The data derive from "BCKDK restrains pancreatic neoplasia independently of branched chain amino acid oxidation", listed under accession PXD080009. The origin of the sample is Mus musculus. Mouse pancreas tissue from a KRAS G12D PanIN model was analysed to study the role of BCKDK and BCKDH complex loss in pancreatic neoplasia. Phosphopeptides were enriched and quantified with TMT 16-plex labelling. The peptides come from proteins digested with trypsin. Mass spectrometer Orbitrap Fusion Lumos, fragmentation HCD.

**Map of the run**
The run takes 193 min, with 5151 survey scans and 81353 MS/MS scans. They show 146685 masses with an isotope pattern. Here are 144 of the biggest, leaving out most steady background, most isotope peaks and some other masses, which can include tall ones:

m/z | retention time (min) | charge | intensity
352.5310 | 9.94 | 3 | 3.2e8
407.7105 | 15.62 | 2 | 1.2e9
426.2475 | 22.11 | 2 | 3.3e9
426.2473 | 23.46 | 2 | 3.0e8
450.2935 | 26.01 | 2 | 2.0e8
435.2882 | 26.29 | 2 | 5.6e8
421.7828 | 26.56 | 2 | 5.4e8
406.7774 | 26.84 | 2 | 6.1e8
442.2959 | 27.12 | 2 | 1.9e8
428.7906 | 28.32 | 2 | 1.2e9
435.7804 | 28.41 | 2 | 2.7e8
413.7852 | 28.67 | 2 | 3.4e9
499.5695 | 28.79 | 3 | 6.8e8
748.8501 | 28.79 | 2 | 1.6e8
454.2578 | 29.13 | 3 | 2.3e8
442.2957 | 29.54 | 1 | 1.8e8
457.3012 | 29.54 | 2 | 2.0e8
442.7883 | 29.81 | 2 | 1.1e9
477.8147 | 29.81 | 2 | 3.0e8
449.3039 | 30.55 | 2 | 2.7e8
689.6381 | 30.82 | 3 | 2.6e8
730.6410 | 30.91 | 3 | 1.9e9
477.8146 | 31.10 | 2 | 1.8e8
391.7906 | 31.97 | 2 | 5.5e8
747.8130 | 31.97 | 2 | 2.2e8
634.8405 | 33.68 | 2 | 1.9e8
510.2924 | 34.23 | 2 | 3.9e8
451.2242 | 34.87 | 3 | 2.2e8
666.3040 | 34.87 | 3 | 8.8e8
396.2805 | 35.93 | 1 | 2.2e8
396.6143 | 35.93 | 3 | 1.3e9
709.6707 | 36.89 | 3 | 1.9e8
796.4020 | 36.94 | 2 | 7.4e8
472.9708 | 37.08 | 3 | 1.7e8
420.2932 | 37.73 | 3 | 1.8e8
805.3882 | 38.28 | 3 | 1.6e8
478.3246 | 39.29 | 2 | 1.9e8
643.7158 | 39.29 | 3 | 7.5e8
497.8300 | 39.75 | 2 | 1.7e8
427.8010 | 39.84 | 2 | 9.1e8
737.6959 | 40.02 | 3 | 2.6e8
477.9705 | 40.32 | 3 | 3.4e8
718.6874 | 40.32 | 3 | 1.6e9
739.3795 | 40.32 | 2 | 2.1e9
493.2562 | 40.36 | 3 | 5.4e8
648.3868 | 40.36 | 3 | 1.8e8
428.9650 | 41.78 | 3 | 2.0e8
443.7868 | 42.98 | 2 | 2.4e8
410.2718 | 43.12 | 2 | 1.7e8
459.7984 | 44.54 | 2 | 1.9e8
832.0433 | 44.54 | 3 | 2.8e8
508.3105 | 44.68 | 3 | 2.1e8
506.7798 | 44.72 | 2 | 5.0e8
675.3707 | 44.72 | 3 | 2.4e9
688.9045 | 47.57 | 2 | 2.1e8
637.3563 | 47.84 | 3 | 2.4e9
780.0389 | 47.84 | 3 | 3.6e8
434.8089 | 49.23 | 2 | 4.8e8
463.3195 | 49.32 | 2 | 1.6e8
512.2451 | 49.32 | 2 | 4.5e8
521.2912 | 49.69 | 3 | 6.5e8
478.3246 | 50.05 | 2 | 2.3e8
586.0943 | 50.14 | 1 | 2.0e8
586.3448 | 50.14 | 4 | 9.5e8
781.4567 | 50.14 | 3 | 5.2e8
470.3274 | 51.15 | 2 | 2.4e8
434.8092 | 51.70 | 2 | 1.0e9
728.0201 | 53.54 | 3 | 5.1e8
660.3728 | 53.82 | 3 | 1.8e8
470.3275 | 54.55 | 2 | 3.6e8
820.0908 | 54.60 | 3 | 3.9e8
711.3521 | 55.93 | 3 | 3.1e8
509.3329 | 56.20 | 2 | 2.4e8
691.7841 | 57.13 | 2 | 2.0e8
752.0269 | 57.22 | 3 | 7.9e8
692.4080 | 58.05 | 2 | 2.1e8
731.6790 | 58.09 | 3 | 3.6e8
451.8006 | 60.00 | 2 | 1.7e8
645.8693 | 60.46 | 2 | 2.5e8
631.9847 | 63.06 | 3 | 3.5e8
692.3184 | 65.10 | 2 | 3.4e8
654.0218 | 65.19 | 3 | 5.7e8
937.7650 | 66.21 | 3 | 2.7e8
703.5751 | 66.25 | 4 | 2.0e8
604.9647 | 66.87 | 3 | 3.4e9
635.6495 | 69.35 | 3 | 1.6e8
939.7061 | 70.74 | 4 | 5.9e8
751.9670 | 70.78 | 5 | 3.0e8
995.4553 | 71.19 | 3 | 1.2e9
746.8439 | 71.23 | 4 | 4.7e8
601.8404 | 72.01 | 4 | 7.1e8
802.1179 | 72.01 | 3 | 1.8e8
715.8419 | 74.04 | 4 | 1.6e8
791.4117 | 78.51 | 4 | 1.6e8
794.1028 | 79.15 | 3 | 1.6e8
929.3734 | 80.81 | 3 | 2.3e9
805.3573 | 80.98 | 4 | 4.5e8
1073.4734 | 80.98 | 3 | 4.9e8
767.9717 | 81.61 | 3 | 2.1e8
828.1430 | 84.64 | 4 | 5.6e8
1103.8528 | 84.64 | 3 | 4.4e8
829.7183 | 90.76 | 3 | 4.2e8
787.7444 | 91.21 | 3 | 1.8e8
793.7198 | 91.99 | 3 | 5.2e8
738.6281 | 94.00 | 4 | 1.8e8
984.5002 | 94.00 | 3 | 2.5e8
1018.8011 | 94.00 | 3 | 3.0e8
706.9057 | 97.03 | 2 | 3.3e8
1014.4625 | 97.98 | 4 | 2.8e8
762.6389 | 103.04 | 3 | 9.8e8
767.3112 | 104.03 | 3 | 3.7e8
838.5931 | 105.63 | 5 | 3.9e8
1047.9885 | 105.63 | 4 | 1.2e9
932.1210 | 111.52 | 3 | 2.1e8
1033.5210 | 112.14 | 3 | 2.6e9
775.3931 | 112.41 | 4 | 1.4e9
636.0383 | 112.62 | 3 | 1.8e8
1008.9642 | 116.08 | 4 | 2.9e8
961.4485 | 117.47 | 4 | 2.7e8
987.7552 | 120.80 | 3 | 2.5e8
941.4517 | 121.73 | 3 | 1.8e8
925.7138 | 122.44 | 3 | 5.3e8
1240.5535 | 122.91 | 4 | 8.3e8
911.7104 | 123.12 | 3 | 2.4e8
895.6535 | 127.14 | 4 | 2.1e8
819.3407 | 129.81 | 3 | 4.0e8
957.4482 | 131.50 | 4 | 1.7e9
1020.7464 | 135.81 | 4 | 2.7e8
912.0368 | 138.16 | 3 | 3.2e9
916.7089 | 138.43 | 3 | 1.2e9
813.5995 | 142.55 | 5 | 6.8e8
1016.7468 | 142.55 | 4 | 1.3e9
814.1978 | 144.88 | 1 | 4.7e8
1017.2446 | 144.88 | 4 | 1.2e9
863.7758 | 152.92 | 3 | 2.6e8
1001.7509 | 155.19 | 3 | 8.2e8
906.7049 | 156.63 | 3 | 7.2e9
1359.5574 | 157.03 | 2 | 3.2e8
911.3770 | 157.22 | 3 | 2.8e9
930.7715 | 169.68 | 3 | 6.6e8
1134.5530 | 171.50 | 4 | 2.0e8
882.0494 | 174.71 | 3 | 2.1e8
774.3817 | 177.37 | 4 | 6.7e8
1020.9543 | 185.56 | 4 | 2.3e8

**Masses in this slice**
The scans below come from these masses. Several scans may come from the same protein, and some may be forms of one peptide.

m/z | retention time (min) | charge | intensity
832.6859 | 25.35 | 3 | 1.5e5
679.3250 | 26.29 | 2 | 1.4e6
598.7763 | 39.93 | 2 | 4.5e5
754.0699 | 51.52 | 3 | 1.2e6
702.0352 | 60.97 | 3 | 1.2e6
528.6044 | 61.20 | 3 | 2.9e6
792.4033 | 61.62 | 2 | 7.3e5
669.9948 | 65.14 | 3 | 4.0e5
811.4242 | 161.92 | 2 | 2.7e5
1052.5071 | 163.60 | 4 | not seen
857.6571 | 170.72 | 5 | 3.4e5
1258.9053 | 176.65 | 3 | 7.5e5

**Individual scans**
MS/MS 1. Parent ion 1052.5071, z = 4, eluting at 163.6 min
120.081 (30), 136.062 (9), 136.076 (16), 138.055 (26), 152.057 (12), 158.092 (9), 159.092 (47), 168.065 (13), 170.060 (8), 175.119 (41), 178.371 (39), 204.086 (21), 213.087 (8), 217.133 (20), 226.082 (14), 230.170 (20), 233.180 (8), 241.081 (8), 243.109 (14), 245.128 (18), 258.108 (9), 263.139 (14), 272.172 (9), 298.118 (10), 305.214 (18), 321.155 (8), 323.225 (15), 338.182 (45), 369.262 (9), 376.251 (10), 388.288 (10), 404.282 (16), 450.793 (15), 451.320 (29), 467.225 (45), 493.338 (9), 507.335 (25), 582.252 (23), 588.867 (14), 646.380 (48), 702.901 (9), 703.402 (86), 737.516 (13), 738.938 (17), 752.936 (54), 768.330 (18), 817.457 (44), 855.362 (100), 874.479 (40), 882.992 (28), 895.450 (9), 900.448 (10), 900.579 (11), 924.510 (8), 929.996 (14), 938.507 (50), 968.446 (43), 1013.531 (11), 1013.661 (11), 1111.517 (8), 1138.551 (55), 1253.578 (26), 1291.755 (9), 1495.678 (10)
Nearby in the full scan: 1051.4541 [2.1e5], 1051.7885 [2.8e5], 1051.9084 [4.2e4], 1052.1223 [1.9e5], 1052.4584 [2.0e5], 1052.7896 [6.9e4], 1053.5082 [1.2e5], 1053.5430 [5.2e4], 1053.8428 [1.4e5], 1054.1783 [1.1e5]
Peak assignments:
175.119  y1
338.182  y2
467.225  y3
582.252  y4
768.330  y5
855.362  y6
968.446  y7
1138.551  y9
1253.578  y10
1495.678  y12
737.516  b1
369.262  b1(2+)
900.579  b2
450.793  b2(2+)
1013.661  b3
507.335  b3(2+)
588.867  b4(2+)
1291.755  b5
646.380  b5(2+)
703.402  b6(2+)
752.936  b7(2+)
817.457  b8(2+)
874.479  b9(2+)
938.507  b10(2+)
158.092  y1-17
321.155  y2-17
929.996  b10-17(2+)
243.109  int NQ
258.108  int QE
120.081  imm F
136.076  imm Y
159.092  imm W
305.214  whole tag
Top hit: [+304.2071]-K[+304.2071]YIYDNVENQWQEFDMNQDGLISWDEYR
Certainty: 99%
Other candidates: none
From: Calumenin (Calu, Q6XLQ8)

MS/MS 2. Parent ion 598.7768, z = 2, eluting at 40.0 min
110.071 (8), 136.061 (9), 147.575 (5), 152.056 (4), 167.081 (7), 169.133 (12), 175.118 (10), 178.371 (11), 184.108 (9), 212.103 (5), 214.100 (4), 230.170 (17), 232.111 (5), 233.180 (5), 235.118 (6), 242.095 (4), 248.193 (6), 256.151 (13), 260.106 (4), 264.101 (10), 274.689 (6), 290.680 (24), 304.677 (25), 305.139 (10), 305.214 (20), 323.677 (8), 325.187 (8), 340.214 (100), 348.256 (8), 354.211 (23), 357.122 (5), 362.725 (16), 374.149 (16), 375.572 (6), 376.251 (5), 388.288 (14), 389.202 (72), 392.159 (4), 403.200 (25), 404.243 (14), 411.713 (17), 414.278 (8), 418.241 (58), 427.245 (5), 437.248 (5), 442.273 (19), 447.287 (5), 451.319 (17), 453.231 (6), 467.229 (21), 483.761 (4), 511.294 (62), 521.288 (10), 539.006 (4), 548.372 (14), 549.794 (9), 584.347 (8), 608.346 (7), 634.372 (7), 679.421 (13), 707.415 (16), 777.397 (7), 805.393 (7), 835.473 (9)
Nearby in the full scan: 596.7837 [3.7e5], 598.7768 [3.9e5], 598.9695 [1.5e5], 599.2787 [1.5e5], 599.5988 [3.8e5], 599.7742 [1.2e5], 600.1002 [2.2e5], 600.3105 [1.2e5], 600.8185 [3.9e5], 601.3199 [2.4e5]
Peak assignments:
264.101  y2
392.159  y3
442.273  b1
805.393  b4
403.200  b4(2+)
467.229  b5(2+)
374.149  y3-18
511.294  b2-98
608.346  b3-98
707.415  b4-98
354.211  b4-98(2+)
835.473  b5-98
418.241  b5-98(2+)
483.761  b6-98(2+)
414.278  a1
777.397  a4
325.187  int PVQ
110.071  imm H
305.214  whole tag
Top hit: [+304.2071]-HS[+79.9663]PVQMN
Certainty: 99%
Other candidates: none
From: F-BAR domain only protein 2 (Fcho2, Q3UQN2)

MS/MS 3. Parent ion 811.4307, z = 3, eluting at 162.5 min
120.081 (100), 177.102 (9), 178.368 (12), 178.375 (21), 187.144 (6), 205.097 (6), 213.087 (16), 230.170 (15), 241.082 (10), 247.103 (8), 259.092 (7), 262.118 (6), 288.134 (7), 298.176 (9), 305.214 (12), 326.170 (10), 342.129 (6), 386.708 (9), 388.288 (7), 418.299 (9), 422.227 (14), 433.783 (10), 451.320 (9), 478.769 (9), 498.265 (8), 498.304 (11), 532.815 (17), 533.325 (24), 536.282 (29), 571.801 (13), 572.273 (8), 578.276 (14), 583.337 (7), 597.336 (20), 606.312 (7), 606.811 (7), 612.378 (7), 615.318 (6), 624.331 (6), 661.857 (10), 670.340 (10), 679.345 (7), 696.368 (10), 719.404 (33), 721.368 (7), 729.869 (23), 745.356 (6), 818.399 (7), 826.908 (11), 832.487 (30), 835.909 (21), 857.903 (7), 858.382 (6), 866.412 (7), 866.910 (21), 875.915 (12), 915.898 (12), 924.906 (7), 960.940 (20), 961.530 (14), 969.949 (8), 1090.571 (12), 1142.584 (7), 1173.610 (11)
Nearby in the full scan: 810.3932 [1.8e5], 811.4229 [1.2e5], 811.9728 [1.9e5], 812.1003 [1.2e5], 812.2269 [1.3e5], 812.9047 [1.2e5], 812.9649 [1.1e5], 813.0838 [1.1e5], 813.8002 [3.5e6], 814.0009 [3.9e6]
Peak assignments:
612.378  b3
386.708  b4(2+)
422.227  b5(2+)
478.769  b6(2+)
536.282  b7(2+)
1142.584  b8
571.801  b8(2+)
615.318  b9(2+)
679.345  b10(2+)
729.869  b11(2+)
835.909  b13(2+)
606.312  b9-18(2+)
670.340  b10-18(2+)
826.908  b13-18(2+)
326.170  int PDI
120.081  imm F
305.214  whole tag
606.811  b9-18(2+) iso1
Top hit: [+304.2071]-GIHC[+57.0215]AIDASQTPDIVFASIL
Certainty: 98%
Other candidates: none
From: Adenylate kinase 2, mitochondrial (Ak2, Q9WTP6)

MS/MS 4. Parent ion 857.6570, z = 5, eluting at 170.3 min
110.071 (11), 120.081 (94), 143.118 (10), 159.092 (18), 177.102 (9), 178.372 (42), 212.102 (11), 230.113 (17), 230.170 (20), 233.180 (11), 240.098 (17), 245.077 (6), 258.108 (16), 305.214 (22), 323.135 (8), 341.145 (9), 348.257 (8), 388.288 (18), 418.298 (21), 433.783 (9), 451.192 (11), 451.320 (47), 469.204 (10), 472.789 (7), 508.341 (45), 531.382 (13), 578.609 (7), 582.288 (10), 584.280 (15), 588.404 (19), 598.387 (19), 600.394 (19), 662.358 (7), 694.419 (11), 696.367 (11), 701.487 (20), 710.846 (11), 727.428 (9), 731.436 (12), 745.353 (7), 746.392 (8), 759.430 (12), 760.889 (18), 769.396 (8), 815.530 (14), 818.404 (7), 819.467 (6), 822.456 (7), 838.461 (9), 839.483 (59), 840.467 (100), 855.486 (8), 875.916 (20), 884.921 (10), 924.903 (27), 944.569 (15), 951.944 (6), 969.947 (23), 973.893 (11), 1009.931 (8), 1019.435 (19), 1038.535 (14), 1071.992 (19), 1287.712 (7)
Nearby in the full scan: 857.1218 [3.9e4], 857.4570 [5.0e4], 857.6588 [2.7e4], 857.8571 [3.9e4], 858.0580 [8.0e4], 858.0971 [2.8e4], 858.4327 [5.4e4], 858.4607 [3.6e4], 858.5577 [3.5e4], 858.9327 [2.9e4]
Peak assignments:
451.320  y1
508.341  y2
694.419  y3
1038.535  y6
418.298  b1
531.382  b2
588.404  b3
701.487  b4
815.530  b5
944.569  b6
1287.712  b9
159.092  imm W
305.214  whole tag
Top hit: [+304.2071]-LLGLNELDDLLGK[+304.2071]ES[+79.9663]PSK[+304.2071]DSEPSC[+57.0215]WGK[+304.2071]
Certainty: 55%
Other candidates: [+304.2071]-LLGLNELDDLLGK[+304.2071]ESPSK[+304.2071]DS[+79.9663]EPSC[+57.0215]WGK[+304.2071] [20%]; [+304.2071]-LLGLNELDDLLGK[+304.2071]ESPS[+79.9663]K[+304.2071]DSEPSC[+57.0215]WGK[+304.2071] [15%]
The doubt is over which residue is modified.
From: Plakophilin-4 (Pkp4, Q68FH0)

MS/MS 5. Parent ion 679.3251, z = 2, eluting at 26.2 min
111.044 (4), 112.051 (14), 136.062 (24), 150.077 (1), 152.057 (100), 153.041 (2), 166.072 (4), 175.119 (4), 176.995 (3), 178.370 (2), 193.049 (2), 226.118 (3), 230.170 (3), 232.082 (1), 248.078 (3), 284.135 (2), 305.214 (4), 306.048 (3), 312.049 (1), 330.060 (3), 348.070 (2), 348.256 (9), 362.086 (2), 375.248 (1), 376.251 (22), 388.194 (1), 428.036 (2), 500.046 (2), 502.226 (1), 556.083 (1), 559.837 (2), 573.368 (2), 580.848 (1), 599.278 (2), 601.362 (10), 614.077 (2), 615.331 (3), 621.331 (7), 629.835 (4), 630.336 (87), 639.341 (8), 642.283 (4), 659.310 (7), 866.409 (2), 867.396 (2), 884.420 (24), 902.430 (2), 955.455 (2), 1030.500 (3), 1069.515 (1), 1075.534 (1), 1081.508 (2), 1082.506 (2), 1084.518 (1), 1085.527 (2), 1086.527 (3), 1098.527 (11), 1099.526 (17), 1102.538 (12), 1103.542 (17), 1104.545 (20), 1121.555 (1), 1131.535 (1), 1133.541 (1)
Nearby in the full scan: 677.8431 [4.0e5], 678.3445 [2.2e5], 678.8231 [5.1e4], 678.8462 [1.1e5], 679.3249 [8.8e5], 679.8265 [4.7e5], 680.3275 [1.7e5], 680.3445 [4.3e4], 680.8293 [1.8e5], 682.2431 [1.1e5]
Peak assignments:
175.119  y1
376.251  b1
601.362  b3
388.194  y4-98
659.310  y7-98
884.420  y9-98
348.256  a1
573.368  a3
630.336  parent-98(2+)
305.214  whole tag
Top hit: [+304.2071]-APQPSSS[+79.9663]GSR
Certainty: 40%
Other candidates: [+304.2071]-APQPSSSGS[+79.9663]R [30%]; [+304.2071]-APQPSS[+79.9663]SGSR [10%]; [+304.2071]-APQPS[+79.9663]SSGSR [10%]
The doubt is over which residue is modified.
From: Transmembrane protein 238 (Tmem238, A9JSM3)

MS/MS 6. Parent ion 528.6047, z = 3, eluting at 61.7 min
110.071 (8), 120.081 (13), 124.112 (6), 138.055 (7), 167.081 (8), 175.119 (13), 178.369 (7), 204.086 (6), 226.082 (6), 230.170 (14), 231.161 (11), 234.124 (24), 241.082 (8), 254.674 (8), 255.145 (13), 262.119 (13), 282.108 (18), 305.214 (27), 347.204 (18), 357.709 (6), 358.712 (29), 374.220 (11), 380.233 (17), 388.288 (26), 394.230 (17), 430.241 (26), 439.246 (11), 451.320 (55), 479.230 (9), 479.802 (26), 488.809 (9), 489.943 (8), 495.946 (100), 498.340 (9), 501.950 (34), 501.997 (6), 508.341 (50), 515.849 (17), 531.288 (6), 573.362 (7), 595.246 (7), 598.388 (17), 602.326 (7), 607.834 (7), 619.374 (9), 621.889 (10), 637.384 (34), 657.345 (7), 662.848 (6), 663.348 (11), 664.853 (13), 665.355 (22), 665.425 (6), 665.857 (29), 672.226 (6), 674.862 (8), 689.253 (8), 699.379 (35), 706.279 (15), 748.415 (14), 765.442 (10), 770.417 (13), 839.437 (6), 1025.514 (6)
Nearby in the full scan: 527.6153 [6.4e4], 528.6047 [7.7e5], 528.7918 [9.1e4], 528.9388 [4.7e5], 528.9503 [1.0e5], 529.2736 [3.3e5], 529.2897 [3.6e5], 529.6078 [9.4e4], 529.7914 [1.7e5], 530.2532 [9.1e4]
Peak assignments:
175.119  y1
430.241  y4
531.288  y5
602.326  y6
699.379  y7
770.417  y8
231.161  b1(2+)
255.145  y2-17
839.437  y9-98
1025.514  y10-98
358.712  b3-98(2+)
394.230  b4-98(2+)
607.834  b9-98(2+)
495.946  parent-98(3+)
305.214  whole tag
Top hit: [+304.2071]-RWS[+79.9663]APATASPR
Certainty: 99%
Other candidates: none
From: Transmembrane protein 238 (Tmem238, A9JSM3)

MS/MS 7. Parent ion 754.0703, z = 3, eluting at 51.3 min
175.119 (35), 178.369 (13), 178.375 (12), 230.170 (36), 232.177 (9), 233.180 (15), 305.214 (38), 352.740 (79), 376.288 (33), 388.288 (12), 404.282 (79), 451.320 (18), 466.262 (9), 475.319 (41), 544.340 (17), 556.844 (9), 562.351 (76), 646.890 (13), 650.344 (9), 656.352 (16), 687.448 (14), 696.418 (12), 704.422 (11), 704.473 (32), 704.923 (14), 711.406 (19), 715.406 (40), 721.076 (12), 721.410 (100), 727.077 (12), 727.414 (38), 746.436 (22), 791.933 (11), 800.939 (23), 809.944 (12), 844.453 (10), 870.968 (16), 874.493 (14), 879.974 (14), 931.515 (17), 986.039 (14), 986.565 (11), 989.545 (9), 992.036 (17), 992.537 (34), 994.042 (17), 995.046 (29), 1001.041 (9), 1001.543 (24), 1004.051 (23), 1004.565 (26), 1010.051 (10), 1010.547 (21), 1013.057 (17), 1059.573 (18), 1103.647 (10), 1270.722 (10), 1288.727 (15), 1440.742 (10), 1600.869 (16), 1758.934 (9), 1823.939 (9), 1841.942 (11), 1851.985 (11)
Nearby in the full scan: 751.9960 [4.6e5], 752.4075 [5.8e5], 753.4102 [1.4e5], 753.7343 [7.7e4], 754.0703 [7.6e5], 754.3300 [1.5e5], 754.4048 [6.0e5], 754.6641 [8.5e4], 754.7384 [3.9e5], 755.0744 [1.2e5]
Peak assignments:
175.119  y1
704.473  y3
352.740  y3(2+)
404.282  b1
475.319  b2
562.351  b3
746.436  b5
874.493  b6
931.515  b7
1059.573  b8
687.448  y3-17
1103.647  y8-98
1288.727  y10-98
1600.869  y13-98
800.939  y13-98(2+)
844.453  y14-98(2+)
1758.934  y15-98
879.974  y15-98(2+)
544.340  b3-18
376.288  a1
721.410  parent-98(3+)
305.214  whole tag
Top hit: [+304.2071]-VASPSQGQVGSSS[+79.9663]PK[+304.2071]R
Certainty: 70%
Other candidates: [+304.2071]-VASPSQGQVGSS[+79.9663]SPK[+304.2071]R [15%]; [+304.2071]-VASPSQGQVGS[+79.9663]SSPK[+304.2071]R [10%]
The doubt is over which residue is modified.
From: Plakophilin-4 (Pkp4, Q68FH0)

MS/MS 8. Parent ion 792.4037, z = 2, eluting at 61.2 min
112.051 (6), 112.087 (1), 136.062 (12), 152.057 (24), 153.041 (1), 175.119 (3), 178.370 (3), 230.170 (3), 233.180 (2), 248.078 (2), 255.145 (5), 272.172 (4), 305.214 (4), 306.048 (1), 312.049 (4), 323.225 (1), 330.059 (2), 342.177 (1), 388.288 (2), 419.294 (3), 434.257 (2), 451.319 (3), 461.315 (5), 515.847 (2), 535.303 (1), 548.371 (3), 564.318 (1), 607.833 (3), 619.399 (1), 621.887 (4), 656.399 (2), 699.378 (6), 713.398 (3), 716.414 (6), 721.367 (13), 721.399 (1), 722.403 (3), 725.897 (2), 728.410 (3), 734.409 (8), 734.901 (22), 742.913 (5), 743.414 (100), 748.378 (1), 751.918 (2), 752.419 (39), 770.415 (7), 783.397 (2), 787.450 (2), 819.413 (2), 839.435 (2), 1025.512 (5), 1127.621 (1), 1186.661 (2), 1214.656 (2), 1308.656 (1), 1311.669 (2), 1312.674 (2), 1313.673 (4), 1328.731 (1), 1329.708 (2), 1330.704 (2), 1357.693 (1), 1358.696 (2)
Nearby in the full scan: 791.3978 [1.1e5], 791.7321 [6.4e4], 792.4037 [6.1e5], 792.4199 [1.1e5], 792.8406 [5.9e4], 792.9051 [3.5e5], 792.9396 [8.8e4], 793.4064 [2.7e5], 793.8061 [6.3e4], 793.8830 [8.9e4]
The same neutral mass as scan 6, in a different charge state. Recurring here: scan 6's y1, y7 and y8.
Peak assignments:
175.119  y1
272.172  y2
699.378  y7
770.415  y8
461.315  b1
255.145  y2-17
342.177  y3-17
839.435  y9-98
1025.512  y10-98
716.414  b3-98
787.450  b4-98
1127.621  b8-98
564.318  b8-98(2+)
1214.656  b9-98
607.833  b9-98(2+)
619.399  a2
743.414  parent-98(2+)
783.397  parent-18(2+)
112.087  imm R-17
305.214  whole tag
Top hit: [+304.2071]-RWS[+79.9663]APATASPR
Certainty: 99%
Other candidates: none
From: Transmembrane protein 238 (Tmem238, A9JSM3)

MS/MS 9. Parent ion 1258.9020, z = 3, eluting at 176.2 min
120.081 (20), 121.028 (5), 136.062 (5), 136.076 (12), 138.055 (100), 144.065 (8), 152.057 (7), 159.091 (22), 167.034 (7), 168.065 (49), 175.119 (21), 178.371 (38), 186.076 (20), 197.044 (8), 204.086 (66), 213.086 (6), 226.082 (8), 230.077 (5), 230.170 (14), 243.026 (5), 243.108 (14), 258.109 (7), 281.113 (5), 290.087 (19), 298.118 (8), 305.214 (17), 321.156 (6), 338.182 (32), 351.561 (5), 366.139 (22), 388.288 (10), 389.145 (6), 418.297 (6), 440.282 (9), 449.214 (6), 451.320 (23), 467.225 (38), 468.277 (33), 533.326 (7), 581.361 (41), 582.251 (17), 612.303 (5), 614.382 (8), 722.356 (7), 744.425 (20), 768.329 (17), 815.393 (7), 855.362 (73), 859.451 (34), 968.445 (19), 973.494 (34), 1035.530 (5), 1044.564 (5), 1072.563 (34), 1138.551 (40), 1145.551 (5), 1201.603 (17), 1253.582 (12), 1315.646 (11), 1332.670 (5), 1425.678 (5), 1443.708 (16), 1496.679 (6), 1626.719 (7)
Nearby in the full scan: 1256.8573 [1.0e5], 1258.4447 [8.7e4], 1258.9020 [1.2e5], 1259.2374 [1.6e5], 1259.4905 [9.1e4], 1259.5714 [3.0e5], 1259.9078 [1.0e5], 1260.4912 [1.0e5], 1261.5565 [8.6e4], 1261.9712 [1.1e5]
Against scan 1, this peptide measures about 432.32 Da lighter. Recurring here: that scan's y2, y3, y4, y5, y6, y7, y9 and y10. Shifted by that mass: that scan's b5 to 859.451 (b4 here).
Peak assignments:
175.119  y1
338.182  y2
467.225  y3
582.251  y4
768.329  y5
855.362  y6
968.445  y7
1138.551  y9
1253.582  y10
1626.719  y13
468.277  b1
581.361  b2
744.425  b3
859.451  b4
973.494  b5
1072.563  b6
1201.603  b7
1315.646  b8
1443.708  b9
321.156  y2-17
449.214  y3-18
440.282  a1
1044.564  a6
230.077  int DN
243.108  int NQ
258.109  int QE
389.145  int SWD
120.081  imm F
136.076  imm Y
159.091  imm W
305.214  whole tag
Top hit: [+304.2071]-YIYDNVENQWQEFDMNQDGLISWDEYR
Certainty: 99%
Other candidates: none
From: Calumenin (Calu, Q6XLQ8)

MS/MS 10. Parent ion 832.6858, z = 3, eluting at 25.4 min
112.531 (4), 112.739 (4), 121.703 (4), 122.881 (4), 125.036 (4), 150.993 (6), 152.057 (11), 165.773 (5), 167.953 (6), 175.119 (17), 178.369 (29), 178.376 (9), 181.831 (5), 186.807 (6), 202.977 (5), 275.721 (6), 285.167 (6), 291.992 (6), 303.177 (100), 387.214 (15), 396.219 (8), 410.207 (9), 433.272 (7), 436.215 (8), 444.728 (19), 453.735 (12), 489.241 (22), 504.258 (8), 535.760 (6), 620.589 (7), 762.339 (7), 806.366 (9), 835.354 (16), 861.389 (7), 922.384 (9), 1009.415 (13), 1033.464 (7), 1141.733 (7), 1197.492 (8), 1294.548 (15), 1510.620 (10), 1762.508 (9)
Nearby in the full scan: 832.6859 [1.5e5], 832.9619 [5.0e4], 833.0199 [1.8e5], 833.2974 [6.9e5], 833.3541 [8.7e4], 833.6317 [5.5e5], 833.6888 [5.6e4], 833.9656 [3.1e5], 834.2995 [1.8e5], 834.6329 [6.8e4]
Peak assignments:
175.119  y1
303.177  y2
489.241  y4
835.354  y8
922.384  y9
1009.415  y10
1197.492  y12
1294.548  y13
1510.620  y15
433.272  b1
285.167  y2-18
387.214  b4-98(2+)
444.728  b5-98(2+)
Top hit: [+304.2071]-QRS[+79.9663]DDESPSTSSGSSDADQR
Certainty: 70%
Other candidates: [+304.2071]-QRSDDES[+79.9663]PSTSSGSSDADQR [30%]
The doubt is over which residue is modified.
From: Ubiquitin-conjugating enzyme E2 E3 (Ube2e3, P52483)

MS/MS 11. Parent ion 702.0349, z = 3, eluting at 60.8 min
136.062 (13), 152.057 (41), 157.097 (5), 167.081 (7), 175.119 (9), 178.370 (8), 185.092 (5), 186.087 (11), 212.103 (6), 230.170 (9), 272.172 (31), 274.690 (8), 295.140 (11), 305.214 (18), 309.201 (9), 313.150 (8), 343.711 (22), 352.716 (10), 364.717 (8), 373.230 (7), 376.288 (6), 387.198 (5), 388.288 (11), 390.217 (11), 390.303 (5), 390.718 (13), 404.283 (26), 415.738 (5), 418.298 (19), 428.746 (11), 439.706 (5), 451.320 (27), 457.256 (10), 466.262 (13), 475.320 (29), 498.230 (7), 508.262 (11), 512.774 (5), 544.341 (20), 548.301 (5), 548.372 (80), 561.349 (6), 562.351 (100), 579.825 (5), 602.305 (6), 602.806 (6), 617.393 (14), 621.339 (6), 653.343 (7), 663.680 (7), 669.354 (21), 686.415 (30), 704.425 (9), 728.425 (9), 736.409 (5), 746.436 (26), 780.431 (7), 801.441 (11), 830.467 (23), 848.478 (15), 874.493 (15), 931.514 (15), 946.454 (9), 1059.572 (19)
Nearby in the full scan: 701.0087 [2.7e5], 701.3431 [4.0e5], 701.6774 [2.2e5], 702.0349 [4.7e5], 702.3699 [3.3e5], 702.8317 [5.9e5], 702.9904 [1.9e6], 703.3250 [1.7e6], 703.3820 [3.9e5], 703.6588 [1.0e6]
Peak assignments:
451.320  y1
548.372  y2
274.690  y2(2+)
946.454  y6
404.283  b1
475.320  b2
562.351  b3
746.436  b5
874.493  b6
931.514  b7
1059.572  b8
617.393  y3-98
309.201  y3-98(2+)
704.425  y4-98
352.716  y4-98(2+)
848.478  y6-98
544.341  b3-18
728.425  b5-18
376.288  a1
157.097  int VG
167.081  int SP-18
185.092  int SP
186.087  int QG
295.140  int PSQ-18
313.150  int PSQ
498.230  int PSQGQ
305.214  whole tag
Top hit: [+304.2071]-VASPSQGQVGSSS[+79.9663]PK[+304.2071]
Certainty: 98%
Other candidates: none
From: Plakophilin-4 (Pkp4, Q68FH0)

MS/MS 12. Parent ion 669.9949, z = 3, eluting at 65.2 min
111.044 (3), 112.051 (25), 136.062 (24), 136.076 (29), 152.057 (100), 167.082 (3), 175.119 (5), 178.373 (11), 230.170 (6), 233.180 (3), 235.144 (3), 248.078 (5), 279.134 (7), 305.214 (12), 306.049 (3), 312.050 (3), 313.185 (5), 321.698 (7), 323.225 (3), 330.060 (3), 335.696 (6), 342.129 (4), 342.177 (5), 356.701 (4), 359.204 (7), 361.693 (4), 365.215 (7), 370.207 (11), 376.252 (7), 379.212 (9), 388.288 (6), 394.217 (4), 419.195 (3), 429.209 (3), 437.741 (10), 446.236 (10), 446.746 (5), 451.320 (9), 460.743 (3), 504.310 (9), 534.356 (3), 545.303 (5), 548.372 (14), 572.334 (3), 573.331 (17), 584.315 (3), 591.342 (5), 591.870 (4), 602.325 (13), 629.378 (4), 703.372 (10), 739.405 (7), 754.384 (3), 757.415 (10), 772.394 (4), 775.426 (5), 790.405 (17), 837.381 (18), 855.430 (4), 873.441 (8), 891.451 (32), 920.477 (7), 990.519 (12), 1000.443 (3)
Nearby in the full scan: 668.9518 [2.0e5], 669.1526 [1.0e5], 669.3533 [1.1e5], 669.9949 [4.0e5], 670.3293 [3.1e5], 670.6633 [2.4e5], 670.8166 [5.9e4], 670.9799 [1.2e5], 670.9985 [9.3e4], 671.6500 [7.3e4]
Peak assignments:
175.119  y1
359.204  y3
446.236  y4
545.303  y5
602.325  y6
703.372  y7
790.405  y8
891.451  y9
990.519  y10
376.252  b1
504.310  b2
342.177  y3-17
429.209  y4-17
584.315  y6-18
772.394  y8-18
873.441  y9-18
573.331  b3-98
757.415  b5-98
837.381  b5-18
920.477  b6-98
1000.443  b6-18
136.076  imm Y
305.214  whole tag
Top hit: [+304.2071]-AQS[+79.9663]PSYVTSTGVSPSR
Certainty: 95%
Other candidates: none
From: Plakophilin-4 (Pkp4, Q68FH0)

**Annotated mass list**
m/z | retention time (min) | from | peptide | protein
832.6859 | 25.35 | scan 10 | [+304.2071]-QRS[+79.9663]DDESPSTSSGSSDADQR (site uncertain) | Ube2e3
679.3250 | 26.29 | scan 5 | [+304.2071]-APQPSSS[+79.9663]GSR (site uncertain) | Tmem238
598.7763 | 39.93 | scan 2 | [+304.2071]-HS[+79.9663]PVQMN | Fcho2
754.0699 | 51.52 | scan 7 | [+304.2071]-VASPSQGQVGSSS[+79.9663]PK[+304.2071]R (site uncertain) | Pkp4
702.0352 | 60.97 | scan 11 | [+304.2071]-VASPSQGQVGSSS[+79.9663]PK[+304.2071] | Pkp4
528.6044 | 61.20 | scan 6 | [+304.2071]-RWS[+79.9663]APATASPR | Tmem238
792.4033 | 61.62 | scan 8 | [+304.2071]-RWS[+79.9663]APATASPR | Tmem238
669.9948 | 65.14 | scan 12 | [+304.2071]-AQS[+79.9663]PSYVTSTGVSPSR | Pkp4
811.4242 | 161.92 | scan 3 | [+304.2071]-GIHC[+57.0215]AIDASQTPDIVFASIL | Ak2
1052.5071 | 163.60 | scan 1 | [+304.2071]-K[+304.2071]YIYDNVENQWQEFDMNQDGLISWDEYR | Calu
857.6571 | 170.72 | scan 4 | [+304.2071]-LLGLNELDDLLGK[+304.2071]ES[+79.9663]PSK[+304.2071]DSEPSC[+57.0215]WGK[+304.2071] (site uncertain) | Pkp4
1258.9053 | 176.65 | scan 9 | [+304.2071]-YIYDNVENQWQEFDMNQDGLISWDEYR | Calu

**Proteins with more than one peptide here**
- Scans 1 and 9: 2 peptides of Calumenin (Calu, Q6XLQ8). These scans cover residues 103-130 of its 315 residues.
- Scans 4, 7, 11 and 12: 4 peptides of Plakophilin-4 (Pkp4, Q68FH0). These scans cover residues 218-233, 324-339 and 761-787 of its 1190 residues.
- Scans 5, 6 and 8: 2 peptides of Transmembrane protein 238 (Tmem238, A9JSM3). These scans cover residues 122-132 and 146-155 of its 176 residues.